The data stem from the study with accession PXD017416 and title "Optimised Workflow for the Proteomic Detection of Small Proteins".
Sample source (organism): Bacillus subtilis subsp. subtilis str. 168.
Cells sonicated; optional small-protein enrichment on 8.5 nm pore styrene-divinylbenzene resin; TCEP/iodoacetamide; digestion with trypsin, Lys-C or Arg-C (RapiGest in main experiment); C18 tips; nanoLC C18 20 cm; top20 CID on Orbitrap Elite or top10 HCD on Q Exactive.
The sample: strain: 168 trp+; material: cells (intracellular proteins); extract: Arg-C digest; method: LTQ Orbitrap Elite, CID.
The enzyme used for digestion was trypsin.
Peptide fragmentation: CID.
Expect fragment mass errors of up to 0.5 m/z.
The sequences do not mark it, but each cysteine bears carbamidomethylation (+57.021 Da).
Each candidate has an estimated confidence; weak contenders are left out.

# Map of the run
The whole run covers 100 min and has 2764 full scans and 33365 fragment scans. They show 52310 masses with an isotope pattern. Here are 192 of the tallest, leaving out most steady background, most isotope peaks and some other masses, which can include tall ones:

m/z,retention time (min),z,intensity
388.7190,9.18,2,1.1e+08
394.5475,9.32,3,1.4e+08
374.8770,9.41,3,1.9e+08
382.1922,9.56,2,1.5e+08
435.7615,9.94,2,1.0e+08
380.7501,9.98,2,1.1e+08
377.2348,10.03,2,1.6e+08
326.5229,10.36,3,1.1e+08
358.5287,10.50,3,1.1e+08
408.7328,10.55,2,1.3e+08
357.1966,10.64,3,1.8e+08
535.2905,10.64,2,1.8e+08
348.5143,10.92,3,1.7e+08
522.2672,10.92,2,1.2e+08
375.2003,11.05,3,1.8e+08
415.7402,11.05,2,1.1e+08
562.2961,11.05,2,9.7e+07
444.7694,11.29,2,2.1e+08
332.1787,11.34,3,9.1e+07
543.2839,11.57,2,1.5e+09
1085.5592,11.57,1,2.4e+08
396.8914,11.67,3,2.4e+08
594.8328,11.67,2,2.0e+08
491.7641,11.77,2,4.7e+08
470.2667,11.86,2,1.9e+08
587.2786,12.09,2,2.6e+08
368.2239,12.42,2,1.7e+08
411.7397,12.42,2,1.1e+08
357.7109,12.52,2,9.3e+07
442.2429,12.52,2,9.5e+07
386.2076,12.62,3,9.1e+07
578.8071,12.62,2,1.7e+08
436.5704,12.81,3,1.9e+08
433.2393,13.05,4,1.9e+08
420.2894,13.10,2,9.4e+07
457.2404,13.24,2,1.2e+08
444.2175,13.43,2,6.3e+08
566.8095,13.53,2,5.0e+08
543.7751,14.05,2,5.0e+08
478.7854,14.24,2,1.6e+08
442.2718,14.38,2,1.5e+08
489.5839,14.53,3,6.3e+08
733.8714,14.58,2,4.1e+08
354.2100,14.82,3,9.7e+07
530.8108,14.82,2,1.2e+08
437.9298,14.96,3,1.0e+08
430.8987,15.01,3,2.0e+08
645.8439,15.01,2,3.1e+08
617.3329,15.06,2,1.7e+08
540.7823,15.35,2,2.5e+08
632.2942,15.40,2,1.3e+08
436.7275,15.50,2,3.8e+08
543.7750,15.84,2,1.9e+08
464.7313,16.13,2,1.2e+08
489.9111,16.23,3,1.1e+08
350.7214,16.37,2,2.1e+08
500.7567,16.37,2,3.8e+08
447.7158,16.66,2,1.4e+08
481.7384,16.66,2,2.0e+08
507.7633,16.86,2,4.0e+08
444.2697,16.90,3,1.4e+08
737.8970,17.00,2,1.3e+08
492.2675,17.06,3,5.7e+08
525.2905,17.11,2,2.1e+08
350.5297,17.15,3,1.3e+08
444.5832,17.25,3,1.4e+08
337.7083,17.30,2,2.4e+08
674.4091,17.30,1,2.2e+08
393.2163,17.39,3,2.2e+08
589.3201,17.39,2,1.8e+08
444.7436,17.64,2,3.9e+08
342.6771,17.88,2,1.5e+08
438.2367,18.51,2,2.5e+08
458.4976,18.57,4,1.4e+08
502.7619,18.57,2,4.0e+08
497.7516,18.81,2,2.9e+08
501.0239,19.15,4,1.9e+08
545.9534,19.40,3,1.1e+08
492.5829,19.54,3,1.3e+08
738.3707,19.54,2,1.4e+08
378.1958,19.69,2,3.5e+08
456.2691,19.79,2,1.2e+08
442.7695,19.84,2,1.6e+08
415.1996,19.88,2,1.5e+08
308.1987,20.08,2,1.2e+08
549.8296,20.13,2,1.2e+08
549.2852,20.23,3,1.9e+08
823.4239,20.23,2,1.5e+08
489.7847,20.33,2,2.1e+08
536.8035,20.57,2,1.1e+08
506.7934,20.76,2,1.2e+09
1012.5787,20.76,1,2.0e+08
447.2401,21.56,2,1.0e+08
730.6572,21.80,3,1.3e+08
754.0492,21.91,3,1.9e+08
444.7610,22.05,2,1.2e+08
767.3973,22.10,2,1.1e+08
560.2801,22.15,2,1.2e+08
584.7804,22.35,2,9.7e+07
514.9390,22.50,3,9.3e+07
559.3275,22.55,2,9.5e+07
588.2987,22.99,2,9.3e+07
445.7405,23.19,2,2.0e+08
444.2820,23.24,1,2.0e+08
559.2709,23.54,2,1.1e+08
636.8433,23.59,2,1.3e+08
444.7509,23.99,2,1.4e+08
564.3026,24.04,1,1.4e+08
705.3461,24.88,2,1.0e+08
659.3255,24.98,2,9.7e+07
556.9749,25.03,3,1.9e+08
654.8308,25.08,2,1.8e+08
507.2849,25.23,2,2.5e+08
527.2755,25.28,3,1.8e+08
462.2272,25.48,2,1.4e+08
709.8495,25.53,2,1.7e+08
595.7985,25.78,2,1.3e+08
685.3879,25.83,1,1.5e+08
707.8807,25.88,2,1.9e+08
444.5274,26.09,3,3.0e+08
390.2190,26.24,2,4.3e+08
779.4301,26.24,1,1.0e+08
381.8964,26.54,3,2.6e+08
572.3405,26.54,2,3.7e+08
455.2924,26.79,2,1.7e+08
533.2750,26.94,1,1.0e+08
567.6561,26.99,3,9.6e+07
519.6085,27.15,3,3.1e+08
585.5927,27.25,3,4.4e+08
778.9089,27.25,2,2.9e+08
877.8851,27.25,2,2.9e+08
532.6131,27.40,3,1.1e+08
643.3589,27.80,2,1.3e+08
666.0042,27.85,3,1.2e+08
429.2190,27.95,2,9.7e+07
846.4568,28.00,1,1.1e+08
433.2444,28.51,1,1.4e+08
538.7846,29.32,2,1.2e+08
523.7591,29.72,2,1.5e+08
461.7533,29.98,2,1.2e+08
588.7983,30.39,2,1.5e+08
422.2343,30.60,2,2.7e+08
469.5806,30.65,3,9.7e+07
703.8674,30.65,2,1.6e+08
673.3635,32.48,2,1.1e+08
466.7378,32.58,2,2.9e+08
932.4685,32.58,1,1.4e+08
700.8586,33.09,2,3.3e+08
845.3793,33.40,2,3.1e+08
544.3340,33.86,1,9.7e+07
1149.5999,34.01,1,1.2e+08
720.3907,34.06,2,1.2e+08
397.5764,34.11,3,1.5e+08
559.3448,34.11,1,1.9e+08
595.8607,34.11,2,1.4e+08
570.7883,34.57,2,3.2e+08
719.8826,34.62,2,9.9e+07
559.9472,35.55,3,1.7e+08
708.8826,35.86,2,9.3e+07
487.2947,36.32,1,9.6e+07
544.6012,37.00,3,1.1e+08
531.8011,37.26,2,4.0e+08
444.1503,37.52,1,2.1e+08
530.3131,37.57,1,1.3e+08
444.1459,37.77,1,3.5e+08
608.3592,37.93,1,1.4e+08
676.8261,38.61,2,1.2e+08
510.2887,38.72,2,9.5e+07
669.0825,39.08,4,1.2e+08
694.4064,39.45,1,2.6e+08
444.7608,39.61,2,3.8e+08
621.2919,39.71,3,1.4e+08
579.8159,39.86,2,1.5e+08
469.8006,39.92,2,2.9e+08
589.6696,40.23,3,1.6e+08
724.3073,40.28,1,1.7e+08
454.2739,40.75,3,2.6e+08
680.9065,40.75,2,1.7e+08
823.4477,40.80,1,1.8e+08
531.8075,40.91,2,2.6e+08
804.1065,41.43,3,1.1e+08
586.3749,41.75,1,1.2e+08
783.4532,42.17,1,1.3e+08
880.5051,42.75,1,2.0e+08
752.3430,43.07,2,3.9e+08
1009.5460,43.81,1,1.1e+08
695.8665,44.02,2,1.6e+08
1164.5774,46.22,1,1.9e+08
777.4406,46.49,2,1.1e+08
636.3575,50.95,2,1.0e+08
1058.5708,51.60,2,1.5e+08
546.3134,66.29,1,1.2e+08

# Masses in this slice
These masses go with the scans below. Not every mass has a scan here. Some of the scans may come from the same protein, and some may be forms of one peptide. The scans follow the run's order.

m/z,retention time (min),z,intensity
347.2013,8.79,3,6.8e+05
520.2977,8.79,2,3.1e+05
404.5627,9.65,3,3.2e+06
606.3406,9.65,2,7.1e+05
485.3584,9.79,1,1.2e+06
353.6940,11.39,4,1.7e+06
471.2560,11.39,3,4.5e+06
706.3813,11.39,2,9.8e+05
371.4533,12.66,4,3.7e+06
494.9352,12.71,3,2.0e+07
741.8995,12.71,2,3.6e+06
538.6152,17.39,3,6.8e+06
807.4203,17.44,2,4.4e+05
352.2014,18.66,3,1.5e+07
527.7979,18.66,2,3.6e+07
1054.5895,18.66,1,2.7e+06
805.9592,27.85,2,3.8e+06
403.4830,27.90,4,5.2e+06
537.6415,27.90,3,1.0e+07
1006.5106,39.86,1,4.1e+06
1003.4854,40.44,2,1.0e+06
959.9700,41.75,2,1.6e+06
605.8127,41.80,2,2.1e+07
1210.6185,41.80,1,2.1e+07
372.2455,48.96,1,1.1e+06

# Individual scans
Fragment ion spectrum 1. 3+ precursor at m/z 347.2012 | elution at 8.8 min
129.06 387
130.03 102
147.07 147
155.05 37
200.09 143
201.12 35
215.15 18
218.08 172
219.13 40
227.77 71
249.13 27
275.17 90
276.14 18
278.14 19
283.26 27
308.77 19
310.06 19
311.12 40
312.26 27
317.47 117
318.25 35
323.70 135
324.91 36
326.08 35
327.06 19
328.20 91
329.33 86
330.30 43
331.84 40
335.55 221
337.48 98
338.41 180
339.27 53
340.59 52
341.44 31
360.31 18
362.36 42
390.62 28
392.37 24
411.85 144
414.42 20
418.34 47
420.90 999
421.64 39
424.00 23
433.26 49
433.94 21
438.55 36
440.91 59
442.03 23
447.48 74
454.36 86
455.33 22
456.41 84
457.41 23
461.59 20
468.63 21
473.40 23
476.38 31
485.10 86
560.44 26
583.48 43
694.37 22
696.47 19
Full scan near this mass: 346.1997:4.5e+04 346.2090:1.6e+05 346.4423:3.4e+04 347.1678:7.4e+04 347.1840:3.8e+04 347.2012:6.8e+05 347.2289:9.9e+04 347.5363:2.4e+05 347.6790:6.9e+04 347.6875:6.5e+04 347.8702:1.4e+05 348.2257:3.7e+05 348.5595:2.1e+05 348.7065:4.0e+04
Annotation:
147.07 y1
317.47 y3
454.36 y4
583.48 y5
696.47 y6
392.37 y7²⁺
420.90 y8²⁺
485.10 y9²⁺
323.70 y9³⁺
200.09 b2
411.85 y8-H2O²⁺
129.06 b3²⁺ or y1-H2O
455.33 y4+i
Peptide call: AKGSIEHGLK (prob. 99%)
Source protein: Small ribosomal subunit protein uS11 (rpsK, P04969)

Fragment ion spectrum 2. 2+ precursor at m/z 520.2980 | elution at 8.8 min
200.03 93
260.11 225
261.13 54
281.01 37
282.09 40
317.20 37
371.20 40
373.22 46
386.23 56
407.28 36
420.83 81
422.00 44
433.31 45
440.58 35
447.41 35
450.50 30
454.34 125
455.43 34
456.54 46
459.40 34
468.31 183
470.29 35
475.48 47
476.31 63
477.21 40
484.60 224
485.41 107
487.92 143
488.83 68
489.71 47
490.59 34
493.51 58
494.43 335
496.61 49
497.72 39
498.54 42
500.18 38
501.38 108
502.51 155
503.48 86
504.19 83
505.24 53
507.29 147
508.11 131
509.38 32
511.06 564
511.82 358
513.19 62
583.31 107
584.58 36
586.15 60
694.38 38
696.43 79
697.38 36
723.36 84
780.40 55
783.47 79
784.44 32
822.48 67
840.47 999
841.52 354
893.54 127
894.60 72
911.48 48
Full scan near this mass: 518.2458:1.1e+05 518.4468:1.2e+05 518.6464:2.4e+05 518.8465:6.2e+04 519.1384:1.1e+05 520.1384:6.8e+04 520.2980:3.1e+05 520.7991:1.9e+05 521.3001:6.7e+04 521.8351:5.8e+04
Same neutral mass as scan 1, in a different charge state and at about the same time. The peaks in common include scan 1's b2, y3, y4, y5, y6 and y8²⁺.
Annotation:
260.11 y2
317.20 y3
454.34 y4
583.31 y5
696.43 y6
783.47 y7
840.47 y8
420.83 y8²⁺
200.03 b2
723.36 b7
780.40 b8
893.54 b9
822.48 y8-H2O
511.06 parent-H2O²⁺
455.43 y4+i
697.38 y6+i
784.44 y7+i
841.52 y8+i
894.60 b9+i
Peptide call: AKGSIEHGLK (prob. 99%)
Source protein: Small ribosomal subunit protein uS11 (rpsK, P04969)

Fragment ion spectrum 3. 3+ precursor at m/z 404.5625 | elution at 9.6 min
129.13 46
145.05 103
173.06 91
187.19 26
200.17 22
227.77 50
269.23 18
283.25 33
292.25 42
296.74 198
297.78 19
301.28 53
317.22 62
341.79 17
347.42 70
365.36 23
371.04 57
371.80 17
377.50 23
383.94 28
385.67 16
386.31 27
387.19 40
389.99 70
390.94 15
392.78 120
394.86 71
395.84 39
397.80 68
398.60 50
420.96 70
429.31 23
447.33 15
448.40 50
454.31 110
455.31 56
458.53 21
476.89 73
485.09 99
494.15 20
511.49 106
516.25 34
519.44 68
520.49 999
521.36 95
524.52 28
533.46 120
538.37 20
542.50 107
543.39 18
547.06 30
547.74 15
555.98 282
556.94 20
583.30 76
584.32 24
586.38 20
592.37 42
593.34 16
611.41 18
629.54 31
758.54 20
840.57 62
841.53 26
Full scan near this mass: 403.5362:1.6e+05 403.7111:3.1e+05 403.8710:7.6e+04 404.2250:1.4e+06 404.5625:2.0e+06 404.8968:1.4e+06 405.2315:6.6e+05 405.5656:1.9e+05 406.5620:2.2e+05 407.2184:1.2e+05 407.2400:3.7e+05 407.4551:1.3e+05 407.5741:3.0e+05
Relative to scan 1, the neutral mass is about 172.08 Da heavier. Shared peaks include scan 1's y3, y4, y5 and y9²⁺.
Annotation:
317.22 y3
454.31 y4
583.30 y5
840.57 y8
485.09 y9²⁺
520.49 y10²⁺
555.98 y11²⁺
173.06 b2
429.31 b5
516.25 b6
758.54 b8
448.40 b9²⁺
533.46 b11²⁺
129.13 y1-H2O
511.49 y10-H2O²⁺
145.05 a2
584.32 y5+i
841.53 y8+i
Peptide call: TAAKGSIEHGLK (prob. 99%)
Source protein: Small ribosomal subunit protein uS11 (rpsK, P04969)

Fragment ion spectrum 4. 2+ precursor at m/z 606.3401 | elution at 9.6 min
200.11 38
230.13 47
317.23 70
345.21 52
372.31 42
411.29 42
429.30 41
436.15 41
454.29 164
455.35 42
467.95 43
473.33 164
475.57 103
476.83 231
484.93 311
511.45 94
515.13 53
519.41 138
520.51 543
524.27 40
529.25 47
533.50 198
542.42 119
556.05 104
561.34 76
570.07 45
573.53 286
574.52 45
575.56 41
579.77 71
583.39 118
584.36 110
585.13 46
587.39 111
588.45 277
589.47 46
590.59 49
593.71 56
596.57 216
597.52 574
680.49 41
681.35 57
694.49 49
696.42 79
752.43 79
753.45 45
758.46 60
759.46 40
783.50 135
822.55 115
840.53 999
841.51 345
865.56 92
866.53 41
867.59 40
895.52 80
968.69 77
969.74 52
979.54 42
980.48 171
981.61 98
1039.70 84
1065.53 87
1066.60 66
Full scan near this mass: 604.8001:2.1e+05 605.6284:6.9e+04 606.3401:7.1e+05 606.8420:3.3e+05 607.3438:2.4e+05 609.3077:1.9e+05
Same neutral mass as scan 3, at another charge and at about the same time. The peaks in common include that scan's b11²⁺, y3, y4, y5, y8, y9²⁺, y10²⁺ and y11²⁺.
Annotation:
317.23 y3
454.29 y4
583.39 y5
696.42 y6
783.50 y7
840.53 y8
968.69 y9
484.93 y9²⁺
1039.70 y10
520.51 y10²⁺
556.05 y11²⁺
372.31 b4
429.30 b5
758.46 b8
895.52 b9
476.83 b10²⁺
1065.53 b11
533.50 b11²⁺
822.55 y8-H2O
511.45 y10-H2O²⁺
411.29 b5-H2O
597.52 parent-H2O²⁺
455.35 y4+i
841.51 y8+i
969.74 y9+i
1066.60 b11+i
Peptide call: TAAKGSIEHGLK (prob. 99%)
Source protein: Small ribosomal subunit protein uS11 (rpsK, P04969)

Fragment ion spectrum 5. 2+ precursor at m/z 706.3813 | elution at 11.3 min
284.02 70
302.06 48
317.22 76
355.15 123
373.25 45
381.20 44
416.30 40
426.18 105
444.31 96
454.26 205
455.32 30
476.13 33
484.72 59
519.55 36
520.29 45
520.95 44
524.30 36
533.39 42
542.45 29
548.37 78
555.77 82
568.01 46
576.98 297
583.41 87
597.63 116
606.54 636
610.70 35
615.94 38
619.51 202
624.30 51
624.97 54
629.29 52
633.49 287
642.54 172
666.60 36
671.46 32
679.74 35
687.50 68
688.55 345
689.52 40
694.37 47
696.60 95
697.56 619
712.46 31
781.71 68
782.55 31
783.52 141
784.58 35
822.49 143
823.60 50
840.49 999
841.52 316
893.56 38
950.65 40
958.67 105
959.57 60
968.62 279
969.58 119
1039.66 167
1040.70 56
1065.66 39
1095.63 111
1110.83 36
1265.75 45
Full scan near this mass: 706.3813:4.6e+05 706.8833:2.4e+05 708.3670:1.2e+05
Relative to scan 3, this peptide measures about 200.08 Da heavier. The peaks in common include scan 3's y3, y4, y5, y8 and y11²⁺. Shifted by that mass, divided by the ion's charge: scan 3's b2 to 373.25 (b4 here), b5 to 629.29 (b7 here), b8 to 958.67 (b10 here), b11²⁺ to 633.49 (b13²⁺ here).
Annotation:
317.22 y3
454.26 y4
583.41 y5
696.60 y6
783.52 y7
840.49 y8
968.62 y9
1039.66 y10
1110.83 y11
555.77 y11²⁺
606.54 y12²⁺
373.25 b4
444.31 b5
629.29 b7
958.67 b10
1095.63 b11
576.98 b12²⁺
1265.75 b13
633.49 b13²⁺
822.49 y8-H2O
950.65 y9-H2O
597.63 y12-H2O²⁺
355.15 b4-H2O
426.18 b5-H2O
416.30 a5
697.56 parent-H2O²⁺
455.32 y4+i
784.58 y7+i
841.52 y8+i
959.57 b10+i
969.58 y9+i
1040.70 y10+i
Peptide call: AETAAKGSIEHGLK (prob. 99%)
Source protein: Small ribosomal subunit protein uS11 (rpsK, P04969)

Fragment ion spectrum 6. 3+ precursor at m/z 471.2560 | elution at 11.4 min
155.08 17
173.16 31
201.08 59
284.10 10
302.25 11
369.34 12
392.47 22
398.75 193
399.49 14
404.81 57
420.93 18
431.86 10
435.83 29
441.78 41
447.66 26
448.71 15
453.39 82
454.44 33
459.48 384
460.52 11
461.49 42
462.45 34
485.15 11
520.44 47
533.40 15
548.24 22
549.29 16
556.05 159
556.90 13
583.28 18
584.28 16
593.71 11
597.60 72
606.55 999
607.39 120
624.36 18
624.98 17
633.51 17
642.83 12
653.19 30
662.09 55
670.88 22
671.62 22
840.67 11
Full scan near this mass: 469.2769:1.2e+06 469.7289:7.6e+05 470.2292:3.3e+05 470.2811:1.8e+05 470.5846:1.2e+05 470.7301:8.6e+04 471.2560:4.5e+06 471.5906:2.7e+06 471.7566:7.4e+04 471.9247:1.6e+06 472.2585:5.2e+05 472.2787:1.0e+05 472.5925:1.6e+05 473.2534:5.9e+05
Relative to scan 3, this peptide measures about 200.08 Da heavier. Recurring here: that scan's y10²⁺ and y11²⁺. Moved by the same mass, divided by the ion's charge: that scan's b9²⁺ to 548.24 (b11²⁺ here).
Annotation:
392.47 y7²⁺
520.44 y10²⁺
556.05 y11²⁺
606.55 y12²⁺
404.81 y12³⁺
670.88 y13²⁺
447.66 y13³⁺
201.08 b2
548.24 b11²⁺
398.75 y12-H2O³⁺
173.16 a2
Peptide call: AETAAKGSIEHGLK (prob. 99%)
Source protein: Small ribosomal subunit protein uS11 (rpsK, P04969)

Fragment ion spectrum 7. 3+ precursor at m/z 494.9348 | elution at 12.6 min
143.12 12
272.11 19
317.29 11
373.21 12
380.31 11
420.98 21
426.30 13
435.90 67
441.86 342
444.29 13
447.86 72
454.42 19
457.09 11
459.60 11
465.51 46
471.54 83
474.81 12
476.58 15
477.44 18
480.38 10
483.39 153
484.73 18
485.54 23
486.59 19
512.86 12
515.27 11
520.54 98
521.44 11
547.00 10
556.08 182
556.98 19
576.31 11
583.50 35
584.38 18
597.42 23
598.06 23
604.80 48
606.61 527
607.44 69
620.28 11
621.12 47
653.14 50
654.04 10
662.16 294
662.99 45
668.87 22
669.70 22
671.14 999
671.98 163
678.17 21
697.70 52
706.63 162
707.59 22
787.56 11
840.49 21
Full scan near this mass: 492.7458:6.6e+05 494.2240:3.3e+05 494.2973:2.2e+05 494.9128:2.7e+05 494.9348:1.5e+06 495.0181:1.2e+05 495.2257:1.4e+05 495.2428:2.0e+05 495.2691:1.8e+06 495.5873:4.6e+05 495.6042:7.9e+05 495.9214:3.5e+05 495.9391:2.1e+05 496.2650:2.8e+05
Compared with scan 5, this peptide measures about 71.03 Da heavier. The peaks in common include scan 5's y5, y8, y11²⁺ and y12²⁺. Moved by the same mass, divided by the ion's charge: that scan's b13²⁺ to 668.87 (b14²⁺ here).
Annotation:
583.50 y5
840.49 y8
420.98 y8²⁺
520.54 y10²⁺
556.08 y11²⁺
606.61 y12²⁺
671.14 y13²⁺
447.86 y13³⁺
706.63 y14²⁺
471.54 y14³⁺
668.87 b14²⁺
597.42 y12-H2O²⁺
441.86 b10-H2O²⁺ or y13-H2O³⁺
662.16 y13-H2O²⁺ or y13-NH3²⁺
584.38 y5+i
Peptide call: AAETAAKGSIEHGLK (prob. 99%)
Source protein: Small ribosomal subunit protein uS11 (rpsK, P04969)

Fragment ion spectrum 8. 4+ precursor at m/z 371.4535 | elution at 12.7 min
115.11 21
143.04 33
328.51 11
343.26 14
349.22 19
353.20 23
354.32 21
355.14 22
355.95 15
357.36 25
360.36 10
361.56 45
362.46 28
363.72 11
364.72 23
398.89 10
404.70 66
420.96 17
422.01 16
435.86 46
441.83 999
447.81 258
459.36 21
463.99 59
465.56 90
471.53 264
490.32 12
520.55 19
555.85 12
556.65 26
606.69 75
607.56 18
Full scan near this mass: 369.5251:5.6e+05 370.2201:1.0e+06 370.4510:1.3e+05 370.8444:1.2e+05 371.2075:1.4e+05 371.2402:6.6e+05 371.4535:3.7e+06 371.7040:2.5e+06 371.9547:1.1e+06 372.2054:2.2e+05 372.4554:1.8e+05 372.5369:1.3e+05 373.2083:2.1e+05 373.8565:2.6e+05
Same neutral mass as scan 7, in a different charge state and at about the same time. Shared peaks include scan 7's y12²⁺, y13³⁺ and y14³⁺.
Annotation:
606.69 y12²⁺
404.70 y12³⁺
447.81 y13³⁺
471.53 y14³⁺
143.04 b2
465.56 y14-H2O³⁺
355.14 b4-H2O
115.11 a2
441.83 b10-H2O²⁺ or y13-H2O³⁺
Peptide call: AAETAAKGSIEHGLK (prob. 65%) / other (prob. 35%)
Source protein: Small ribosomal subunit protein uS11 (rpsK, P04969), if the peptide is right

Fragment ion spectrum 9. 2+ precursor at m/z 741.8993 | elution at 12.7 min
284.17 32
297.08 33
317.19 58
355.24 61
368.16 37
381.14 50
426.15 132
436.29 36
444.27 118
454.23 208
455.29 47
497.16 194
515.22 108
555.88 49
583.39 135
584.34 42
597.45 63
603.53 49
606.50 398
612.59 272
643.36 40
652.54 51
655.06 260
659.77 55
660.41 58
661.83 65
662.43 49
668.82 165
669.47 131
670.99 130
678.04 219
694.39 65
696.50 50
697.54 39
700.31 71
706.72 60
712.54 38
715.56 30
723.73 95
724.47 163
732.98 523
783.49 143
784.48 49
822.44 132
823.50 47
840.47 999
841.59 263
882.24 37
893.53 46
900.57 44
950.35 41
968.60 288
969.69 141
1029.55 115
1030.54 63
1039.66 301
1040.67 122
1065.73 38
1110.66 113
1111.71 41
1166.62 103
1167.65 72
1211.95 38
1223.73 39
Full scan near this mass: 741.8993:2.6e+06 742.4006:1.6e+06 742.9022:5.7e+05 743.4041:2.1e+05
The same neutral mass as scan 7, at another charge and at about the same time. Recurring here: that scan's y5, y8, y11²⁺, y12²⁺ and y13²⁺.
Annotation:
317.19 y3
454.23 y4
583.39 y5
696.50 y6
783.49 y7
840.47 y8
968.60 y9
1039.66 y10
1110.66 y11
555.88 y11²⁺
606.50 y12²⁺
670.99 y13²⁺
444.27 b5
515.22 b6
643.36 b7
700.31 b8
900.57 b10
1029.55 b11
1166.62 b12
1223.73 b13
612.59 b13²⁺
436.29 y4-H2O
822.44 y8-H2O
355.24 b4-H2O
426.15 b5-H2O
497.16 b6-H2O
732.98 parent-H2O²⁺
455.29 y4+i
584.34 y5+i
784.48 y7+i
841.59 y8+i
969.69 y9+i
1030.54 b11+i
1040.67 y10+i
1111.71 y11+i
1167.65 b12+i
Peptide call: AAETAAKGSIEHGLK (prob. 99%)
Source protein: Small ribosomal subunit protein uS11 (rpsK, P04969)

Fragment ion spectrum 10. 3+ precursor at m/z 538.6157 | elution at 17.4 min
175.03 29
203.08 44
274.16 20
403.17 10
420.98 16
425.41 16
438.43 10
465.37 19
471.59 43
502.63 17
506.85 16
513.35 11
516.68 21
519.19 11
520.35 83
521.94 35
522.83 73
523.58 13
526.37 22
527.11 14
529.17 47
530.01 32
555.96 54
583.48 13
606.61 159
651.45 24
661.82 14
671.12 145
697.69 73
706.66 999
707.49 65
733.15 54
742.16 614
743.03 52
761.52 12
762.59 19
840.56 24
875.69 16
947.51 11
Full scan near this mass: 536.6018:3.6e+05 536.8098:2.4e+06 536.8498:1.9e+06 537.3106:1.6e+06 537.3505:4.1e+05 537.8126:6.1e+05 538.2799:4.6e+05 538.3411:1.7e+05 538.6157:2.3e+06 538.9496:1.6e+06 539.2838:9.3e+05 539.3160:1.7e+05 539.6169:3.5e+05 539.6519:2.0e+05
Against scan 9, this peptide measures about 131.04 Da heavier. The peaks in common include that scan's y8, y11²⁺, y12²⁺ and y13²⁺.
Annotation:
840.56 y8
520.35 y10²⁺
555.96 y11²⁺
606.61 y12²⁺
671.12 y13²⁺
706.66 y14²⁺
471.59 y14³⁺
742.16 y15²⁺
203.08 b2
516.68 b11²⁺
733.15 y15-H2O²⁺
175.03 a2
Peptide call: MAAETAAKGSIEHGLK (prob. 99%)
Source protein: Small ribosomal subunit protein uS11 (rpsK, P04969)

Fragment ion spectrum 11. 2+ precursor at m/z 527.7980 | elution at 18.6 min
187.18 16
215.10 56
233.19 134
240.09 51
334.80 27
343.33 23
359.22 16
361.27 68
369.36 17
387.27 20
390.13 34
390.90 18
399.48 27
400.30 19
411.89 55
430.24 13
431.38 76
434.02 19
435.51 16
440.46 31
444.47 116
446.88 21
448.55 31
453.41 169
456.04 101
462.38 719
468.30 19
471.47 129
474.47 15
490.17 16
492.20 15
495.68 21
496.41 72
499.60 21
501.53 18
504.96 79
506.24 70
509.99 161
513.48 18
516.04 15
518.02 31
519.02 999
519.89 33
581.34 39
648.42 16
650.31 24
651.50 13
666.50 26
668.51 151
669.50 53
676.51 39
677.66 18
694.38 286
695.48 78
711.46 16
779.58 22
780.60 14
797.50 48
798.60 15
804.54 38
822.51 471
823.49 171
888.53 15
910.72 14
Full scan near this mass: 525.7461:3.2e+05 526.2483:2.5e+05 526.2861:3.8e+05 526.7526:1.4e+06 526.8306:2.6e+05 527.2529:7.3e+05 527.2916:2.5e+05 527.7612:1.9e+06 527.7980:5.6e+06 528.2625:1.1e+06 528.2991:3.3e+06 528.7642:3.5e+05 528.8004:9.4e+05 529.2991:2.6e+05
Annotation:
233.19 y2
361.27 y3
668.51 y6
334.80 y6²⁺
797.50 y7
456.04 y8²⁺
581.34 b6
694.38 b7
822.51 b8
462.38 b9²⁺
215.10 y2-H2O
343.33 y3-H2O
779.58 y7-H2O
240.09 b3-H2O
506.24 b5-H2O
676.51 b7-H2O
804.54 b8-H2O
453.41 b9-H2O²⁺
666.50 a7
519.02 parent-H2O²⁺
669.50 y6+i
677.66 b7-H2O+i
695.48 b7+i
780.60 y7-H2O+i
798.60 y7+i
823.49 b8+i
Peptide call: GSIEHGLKTL (prob. 99%)
Source protein: Small ribosomal subunit protein uS11 (rpsK, P04969)

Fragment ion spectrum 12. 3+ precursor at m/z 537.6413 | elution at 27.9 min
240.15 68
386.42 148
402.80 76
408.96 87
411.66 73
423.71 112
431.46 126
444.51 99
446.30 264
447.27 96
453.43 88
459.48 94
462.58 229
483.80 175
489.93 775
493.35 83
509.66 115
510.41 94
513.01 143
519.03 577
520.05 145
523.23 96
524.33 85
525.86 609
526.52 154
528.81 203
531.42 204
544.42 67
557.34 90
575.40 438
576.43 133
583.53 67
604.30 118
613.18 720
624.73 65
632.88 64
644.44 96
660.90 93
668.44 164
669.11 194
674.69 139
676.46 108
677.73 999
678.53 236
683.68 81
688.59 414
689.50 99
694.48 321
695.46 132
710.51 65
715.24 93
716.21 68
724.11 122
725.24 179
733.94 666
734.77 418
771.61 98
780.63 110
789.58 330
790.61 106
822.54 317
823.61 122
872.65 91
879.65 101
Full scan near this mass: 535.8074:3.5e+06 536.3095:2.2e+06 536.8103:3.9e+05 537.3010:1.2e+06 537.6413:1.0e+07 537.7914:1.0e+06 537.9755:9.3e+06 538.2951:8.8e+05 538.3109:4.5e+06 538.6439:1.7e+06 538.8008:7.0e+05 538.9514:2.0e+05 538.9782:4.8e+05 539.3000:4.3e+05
Against scan 11, the neutral mass is about 556.32 Da heavier. The peaks in common include scan 11's b7, b8 and b9²⁺. Shifted by that mass, divided by the ion's charge: that scan's y2 to 789.58 (y7 here), y6²⁺ to 613.18 (y11²⁺ here), y8²⁺ to 733.94 (y13²⁺ here).
Annotation:
446.30 y4
575.40 y5
688.59 y6
789.58 y7
459.48 y8²⁺
544.42 y10²⁺
613.18 y11²⁺
677.73 y12²⁺
733.94 y13²⁺
489.93 y13³⁺
694.48 b7
822.54 b8
411.66 b8²⁺
462.58 b9²⁺
583.53 b11²⁺
632.88 b12²⁺
683.68 b13²⁺
240.15 b3-H2O
676.46 b7-H2O
402.80 b8-H2O²⁺
724.11 b14-H2O²⁺
519.03 b10²⁺ or y14³⁺
447.27 y4+i
576.43 y5+i
689.50 y6+i
695.46 b7+i
790.61 y7+i
823.61 b8+i
Peptide call: GSIEHGLKTLEVTVK (prob. 99%)
Source protein: Small ribosomal subunit protein uS11 (rpsK, P04969)

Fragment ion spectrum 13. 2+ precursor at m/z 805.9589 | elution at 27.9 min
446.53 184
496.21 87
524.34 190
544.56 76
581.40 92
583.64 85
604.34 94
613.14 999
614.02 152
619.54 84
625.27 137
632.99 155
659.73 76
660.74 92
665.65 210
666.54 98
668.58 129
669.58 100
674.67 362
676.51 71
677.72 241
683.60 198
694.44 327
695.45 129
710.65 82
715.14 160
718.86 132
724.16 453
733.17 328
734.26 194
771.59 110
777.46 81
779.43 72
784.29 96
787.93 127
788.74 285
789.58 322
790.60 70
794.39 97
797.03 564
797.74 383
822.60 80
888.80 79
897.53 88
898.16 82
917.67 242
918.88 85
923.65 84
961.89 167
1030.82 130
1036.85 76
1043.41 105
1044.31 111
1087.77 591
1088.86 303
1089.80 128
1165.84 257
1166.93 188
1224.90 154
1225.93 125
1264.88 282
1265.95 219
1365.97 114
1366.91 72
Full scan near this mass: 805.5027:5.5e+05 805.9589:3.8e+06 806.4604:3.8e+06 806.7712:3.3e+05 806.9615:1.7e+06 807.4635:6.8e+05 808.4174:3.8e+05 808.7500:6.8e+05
The same neutral mass as scan 12, in a different charge state and at about the same time. Shared peaks include that scan's b7, b8, b13²⁺, y4, y7, y10²⁺, y11²⁺ and y12²⁺.
Annotation:
446.53 y4
789.58 y7
917.67 y8
1030.82 y9
1087.77 y10
544.56 y10²⁺
1224.90 y11
613.14 y11²⁺
677.72 y12²⁺
524.34 b5
581.40 b6
694.44 b7
822.60 b8
923.65 b9
1036.85 b10
1165.84 b11
1264.88 b12
1365.97 b13
683.60 b13²⁺
733.17 b14²⁺
771.59 y7-H2O
676.51 b7-H2O
797.03 parent-H2O²⁺
695.45 b7+i
790.60 y7+i
1088.86 y10+i
1166.93 b11+i
1225.93 y11+i
1265.95 b12+i
1366.91 b13+i
Peptide call: GSIEHGLKTLEVTVK (prob. 99%)
Source protein: Small ribosomal subunit protein uS11 (rpsK, P04969)

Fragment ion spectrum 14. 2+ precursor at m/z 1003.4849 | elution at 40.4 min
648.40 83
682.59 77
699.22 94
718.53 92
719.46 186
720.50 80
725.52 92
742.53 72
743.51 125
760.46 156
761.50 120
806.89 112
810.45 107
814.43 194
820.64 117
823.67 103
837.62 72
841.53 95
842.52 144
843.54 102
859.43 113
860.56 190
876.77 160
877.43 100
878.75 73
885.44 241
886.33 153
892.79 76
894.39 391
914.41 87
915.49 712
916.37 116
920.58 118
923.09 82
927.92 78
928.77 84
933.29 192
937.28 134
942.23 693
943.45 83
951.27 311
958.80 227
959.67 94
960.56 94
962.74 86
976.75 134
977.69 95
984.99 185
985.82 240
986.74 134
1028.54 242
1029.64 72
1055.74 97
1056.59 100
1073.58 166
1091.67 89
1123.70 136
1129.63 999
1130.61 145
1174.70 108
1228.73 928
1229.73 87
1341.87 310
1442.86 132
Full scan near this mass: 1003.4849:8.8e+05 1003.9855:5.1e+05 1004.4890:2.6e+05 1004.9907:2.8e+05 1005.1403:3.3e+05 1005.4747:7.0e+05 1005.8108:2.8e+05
Annotation:
814.43 y8
915.49 y9
1028.54 y10
1129.63 y11
1228.73 y12
1341.87 y13
1442.86 y14
877.43 b8
1091.67 b10
894.39 b17²⁺
648.40 b6-NH3
760.46 b7-H2O
860.56 b8-NH3
1073.58 b10-H2O
1174.70 b11-H2O
951.27 b18²⁺ or y18-H2O²⁺
916.37 y9+i
1029.64 y10+i
1130.61 y11+i
1229.73 y12+i
Peptide call: STFNNTIVTITDTHGNAIS (prob. 99%)
Source protein: Small ribosomal subunit protein uS11 (rpsK, P04969)

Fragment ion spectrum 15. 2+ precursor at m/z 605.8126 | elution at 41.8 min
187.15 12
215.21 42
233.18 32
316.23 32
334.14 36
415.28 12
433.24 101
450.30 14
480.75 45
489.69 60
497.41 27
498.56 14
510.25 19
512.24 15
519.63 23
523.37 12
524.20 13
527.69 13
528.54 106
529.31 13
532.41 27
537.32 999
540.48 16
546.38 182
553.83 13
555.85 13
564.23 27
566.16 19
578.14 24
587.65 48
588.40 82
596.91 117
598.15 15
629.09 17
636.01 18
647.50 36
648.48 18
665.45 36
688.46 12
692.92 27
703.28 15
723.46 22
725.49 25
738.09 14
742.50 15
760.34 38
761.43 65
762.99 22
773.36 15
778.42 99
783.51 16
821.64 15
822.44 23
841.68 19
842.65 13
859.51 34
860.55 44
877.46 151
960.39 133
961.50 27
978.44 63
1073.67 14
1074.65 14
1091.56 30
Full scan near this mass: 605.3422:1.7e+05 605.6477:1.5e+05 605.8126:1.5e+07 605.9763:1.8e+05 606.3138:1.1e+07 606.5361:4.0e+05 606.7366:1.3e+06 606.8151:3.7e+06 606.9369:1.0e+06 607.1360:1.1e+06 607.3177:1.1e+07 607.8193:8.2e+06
Compared with scan 14, this peptide measures about 795.34 Da lighter. Shared peaks include that scan's b8 and b10. Shifted by that mass: that scan's y10 to 233.18 (y2 here), y11 to 334.14 (y3 here), y13 to 546.38 (y5 here), y14 to 647.50 (y6 here).
Annotation:
233.18 y2
334.14 y3
546.38 y5
647.50 y6
564.23 b5
665.45 b6
778.42 b7
877.46 b8
978.44 b9
1091.56 b10
215.21 y2-H2O
316.23 y3-H2O
760.34 b7-H2O
859.51 b8-H2O
860.55 b8-NH3
960.39 b9-H2O
433.24 y4 or b4-NH3
596.91 parent-H2O²⁺
648.48 y6+i
Peptide call: STFNNTIVTIT (prob. 99%)
Source protein: Small ribosomal subunit protein uS11 (rpsK, P04969)

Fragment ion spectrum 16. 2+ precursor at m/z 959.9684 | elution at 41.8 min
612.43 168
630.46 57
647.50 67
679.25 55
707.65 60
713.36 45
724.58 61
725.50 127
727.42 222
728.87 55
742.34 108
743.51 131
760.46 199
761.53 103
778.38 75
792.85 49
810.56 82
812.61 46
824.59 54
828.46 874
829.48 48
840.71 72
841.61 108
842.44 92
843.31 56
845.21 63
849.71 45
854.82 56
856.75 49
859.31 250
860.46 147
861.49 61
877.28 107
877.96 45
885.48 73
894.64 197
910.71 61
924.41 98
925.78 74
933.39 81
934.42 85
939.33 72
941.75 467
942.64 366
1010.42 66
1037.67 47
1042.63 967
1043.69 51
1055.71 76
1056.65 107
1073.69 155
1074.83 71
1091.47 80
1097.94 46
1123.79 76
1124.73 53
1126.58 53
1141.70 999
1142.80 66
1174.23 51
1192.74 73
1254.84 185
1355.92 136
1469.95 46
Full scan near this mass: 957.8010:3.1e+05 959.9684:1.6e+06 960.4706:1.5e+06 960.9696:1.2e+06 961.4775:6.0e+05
Relative to scan 14, this peptide measures about 87.03 Da lighter. Shared peaks include that scan's b17²⁺. Shifted by that mass: scan 14's y8 to 727.42 (y7 here), y9 to 828.46 (y8 here), y10 to 941.75 (y9 here), y11 to 1042.63 (y10 here), y12 to 1141.70 (y11 here).
Annotation:
612.43 y6
727.42 y7
828.46 y8
941.75 y9
1042.63 y10
1141.70 y11
1254.84 y12
1355.92 y13
1469.95 y14
778.38 b7
1192.74 b11
894.64 b17²⁺
810.56 y8-H2O
647.50 b6-H2O
760.46 b7-H2O
1073.69 b10-H2O
829.48 y8+i
1043.69 y10+i
1074.83 b10-H2O+i
1142.80 y11+i
Peptide call: STFNNTIVTITDTHGNAI (prob. 99%)
Source protein: Small ribosomal subunit protein uS11 (rpsK, P04969)

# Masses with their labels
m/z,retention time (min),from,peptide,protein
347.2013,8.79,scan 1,AKGSIEHGLK,rpsK
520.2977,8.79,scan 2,AKGSIEHGLK,rpsK
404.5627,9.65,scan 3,TAAKGSIEHGLK,rpsK
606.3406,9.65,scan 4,TAAKGSIEHGLK,rpsK
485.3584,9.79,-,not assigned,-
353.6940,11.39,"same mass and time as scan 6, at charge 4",AETAAKGSIEHGLK,rpsK
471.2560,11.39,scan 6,AETAAKGSIEHGLK,rpsK
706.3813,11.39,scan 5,AETAAKGSIEHGLK,rpsK
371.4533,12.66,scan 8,AAETAAKGSIEHGLK (uncertain),"rpsK, if the peptide is right"
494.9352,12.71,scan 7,AAETAAKGSIEHGLK,rpsK
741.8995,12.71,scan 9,AAETAAKGSIEHGLK,rpsK
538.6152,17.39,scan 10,MAAETAAKGSIEHGLK,rpsK
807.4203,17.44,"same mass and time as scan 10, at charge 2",MAAETAAKGSIEHGLK,rpsK
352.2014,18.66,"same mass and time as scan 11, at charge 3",GSIEHGLKTL,rpsK
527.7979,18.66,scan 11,GSIEHGLKTL,rpsK
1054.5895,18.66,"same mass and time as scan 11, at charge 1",GSIEHGLKTL,rpsK
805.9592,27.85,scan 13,GSIEHGLKTLEVTVK,rpsK
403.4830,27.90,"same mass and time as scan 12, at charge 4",GSIEHGLKTLEVTVK,rpsK
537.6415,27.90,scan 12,GSIEHGLKTLEVTVK,rpsK
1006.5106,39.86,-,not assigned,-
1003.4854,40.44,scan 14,STFNNTIVTITDTHGNAIS,rpsK
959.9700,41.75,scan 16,STFNNTIVTITDTHGNAI,rpsK
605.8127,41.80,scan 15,STFNNTIVTIT,rpsK
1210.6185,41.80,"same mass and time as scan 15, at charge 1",STFNNTIVTIT,rpsK
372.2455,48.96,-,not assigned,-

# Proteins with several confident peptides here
- Scans 1, 2, 3, 4, 5, 6, 7, 9, 10, 11, 12, 13, 14, 15 and 16: 10 peptides of Small ribosomal subunit protein uS11 (rpsK, P04969). These scans cover residues 27-45 and 67-89 of its 131 residues. Scan 8 may belong here too.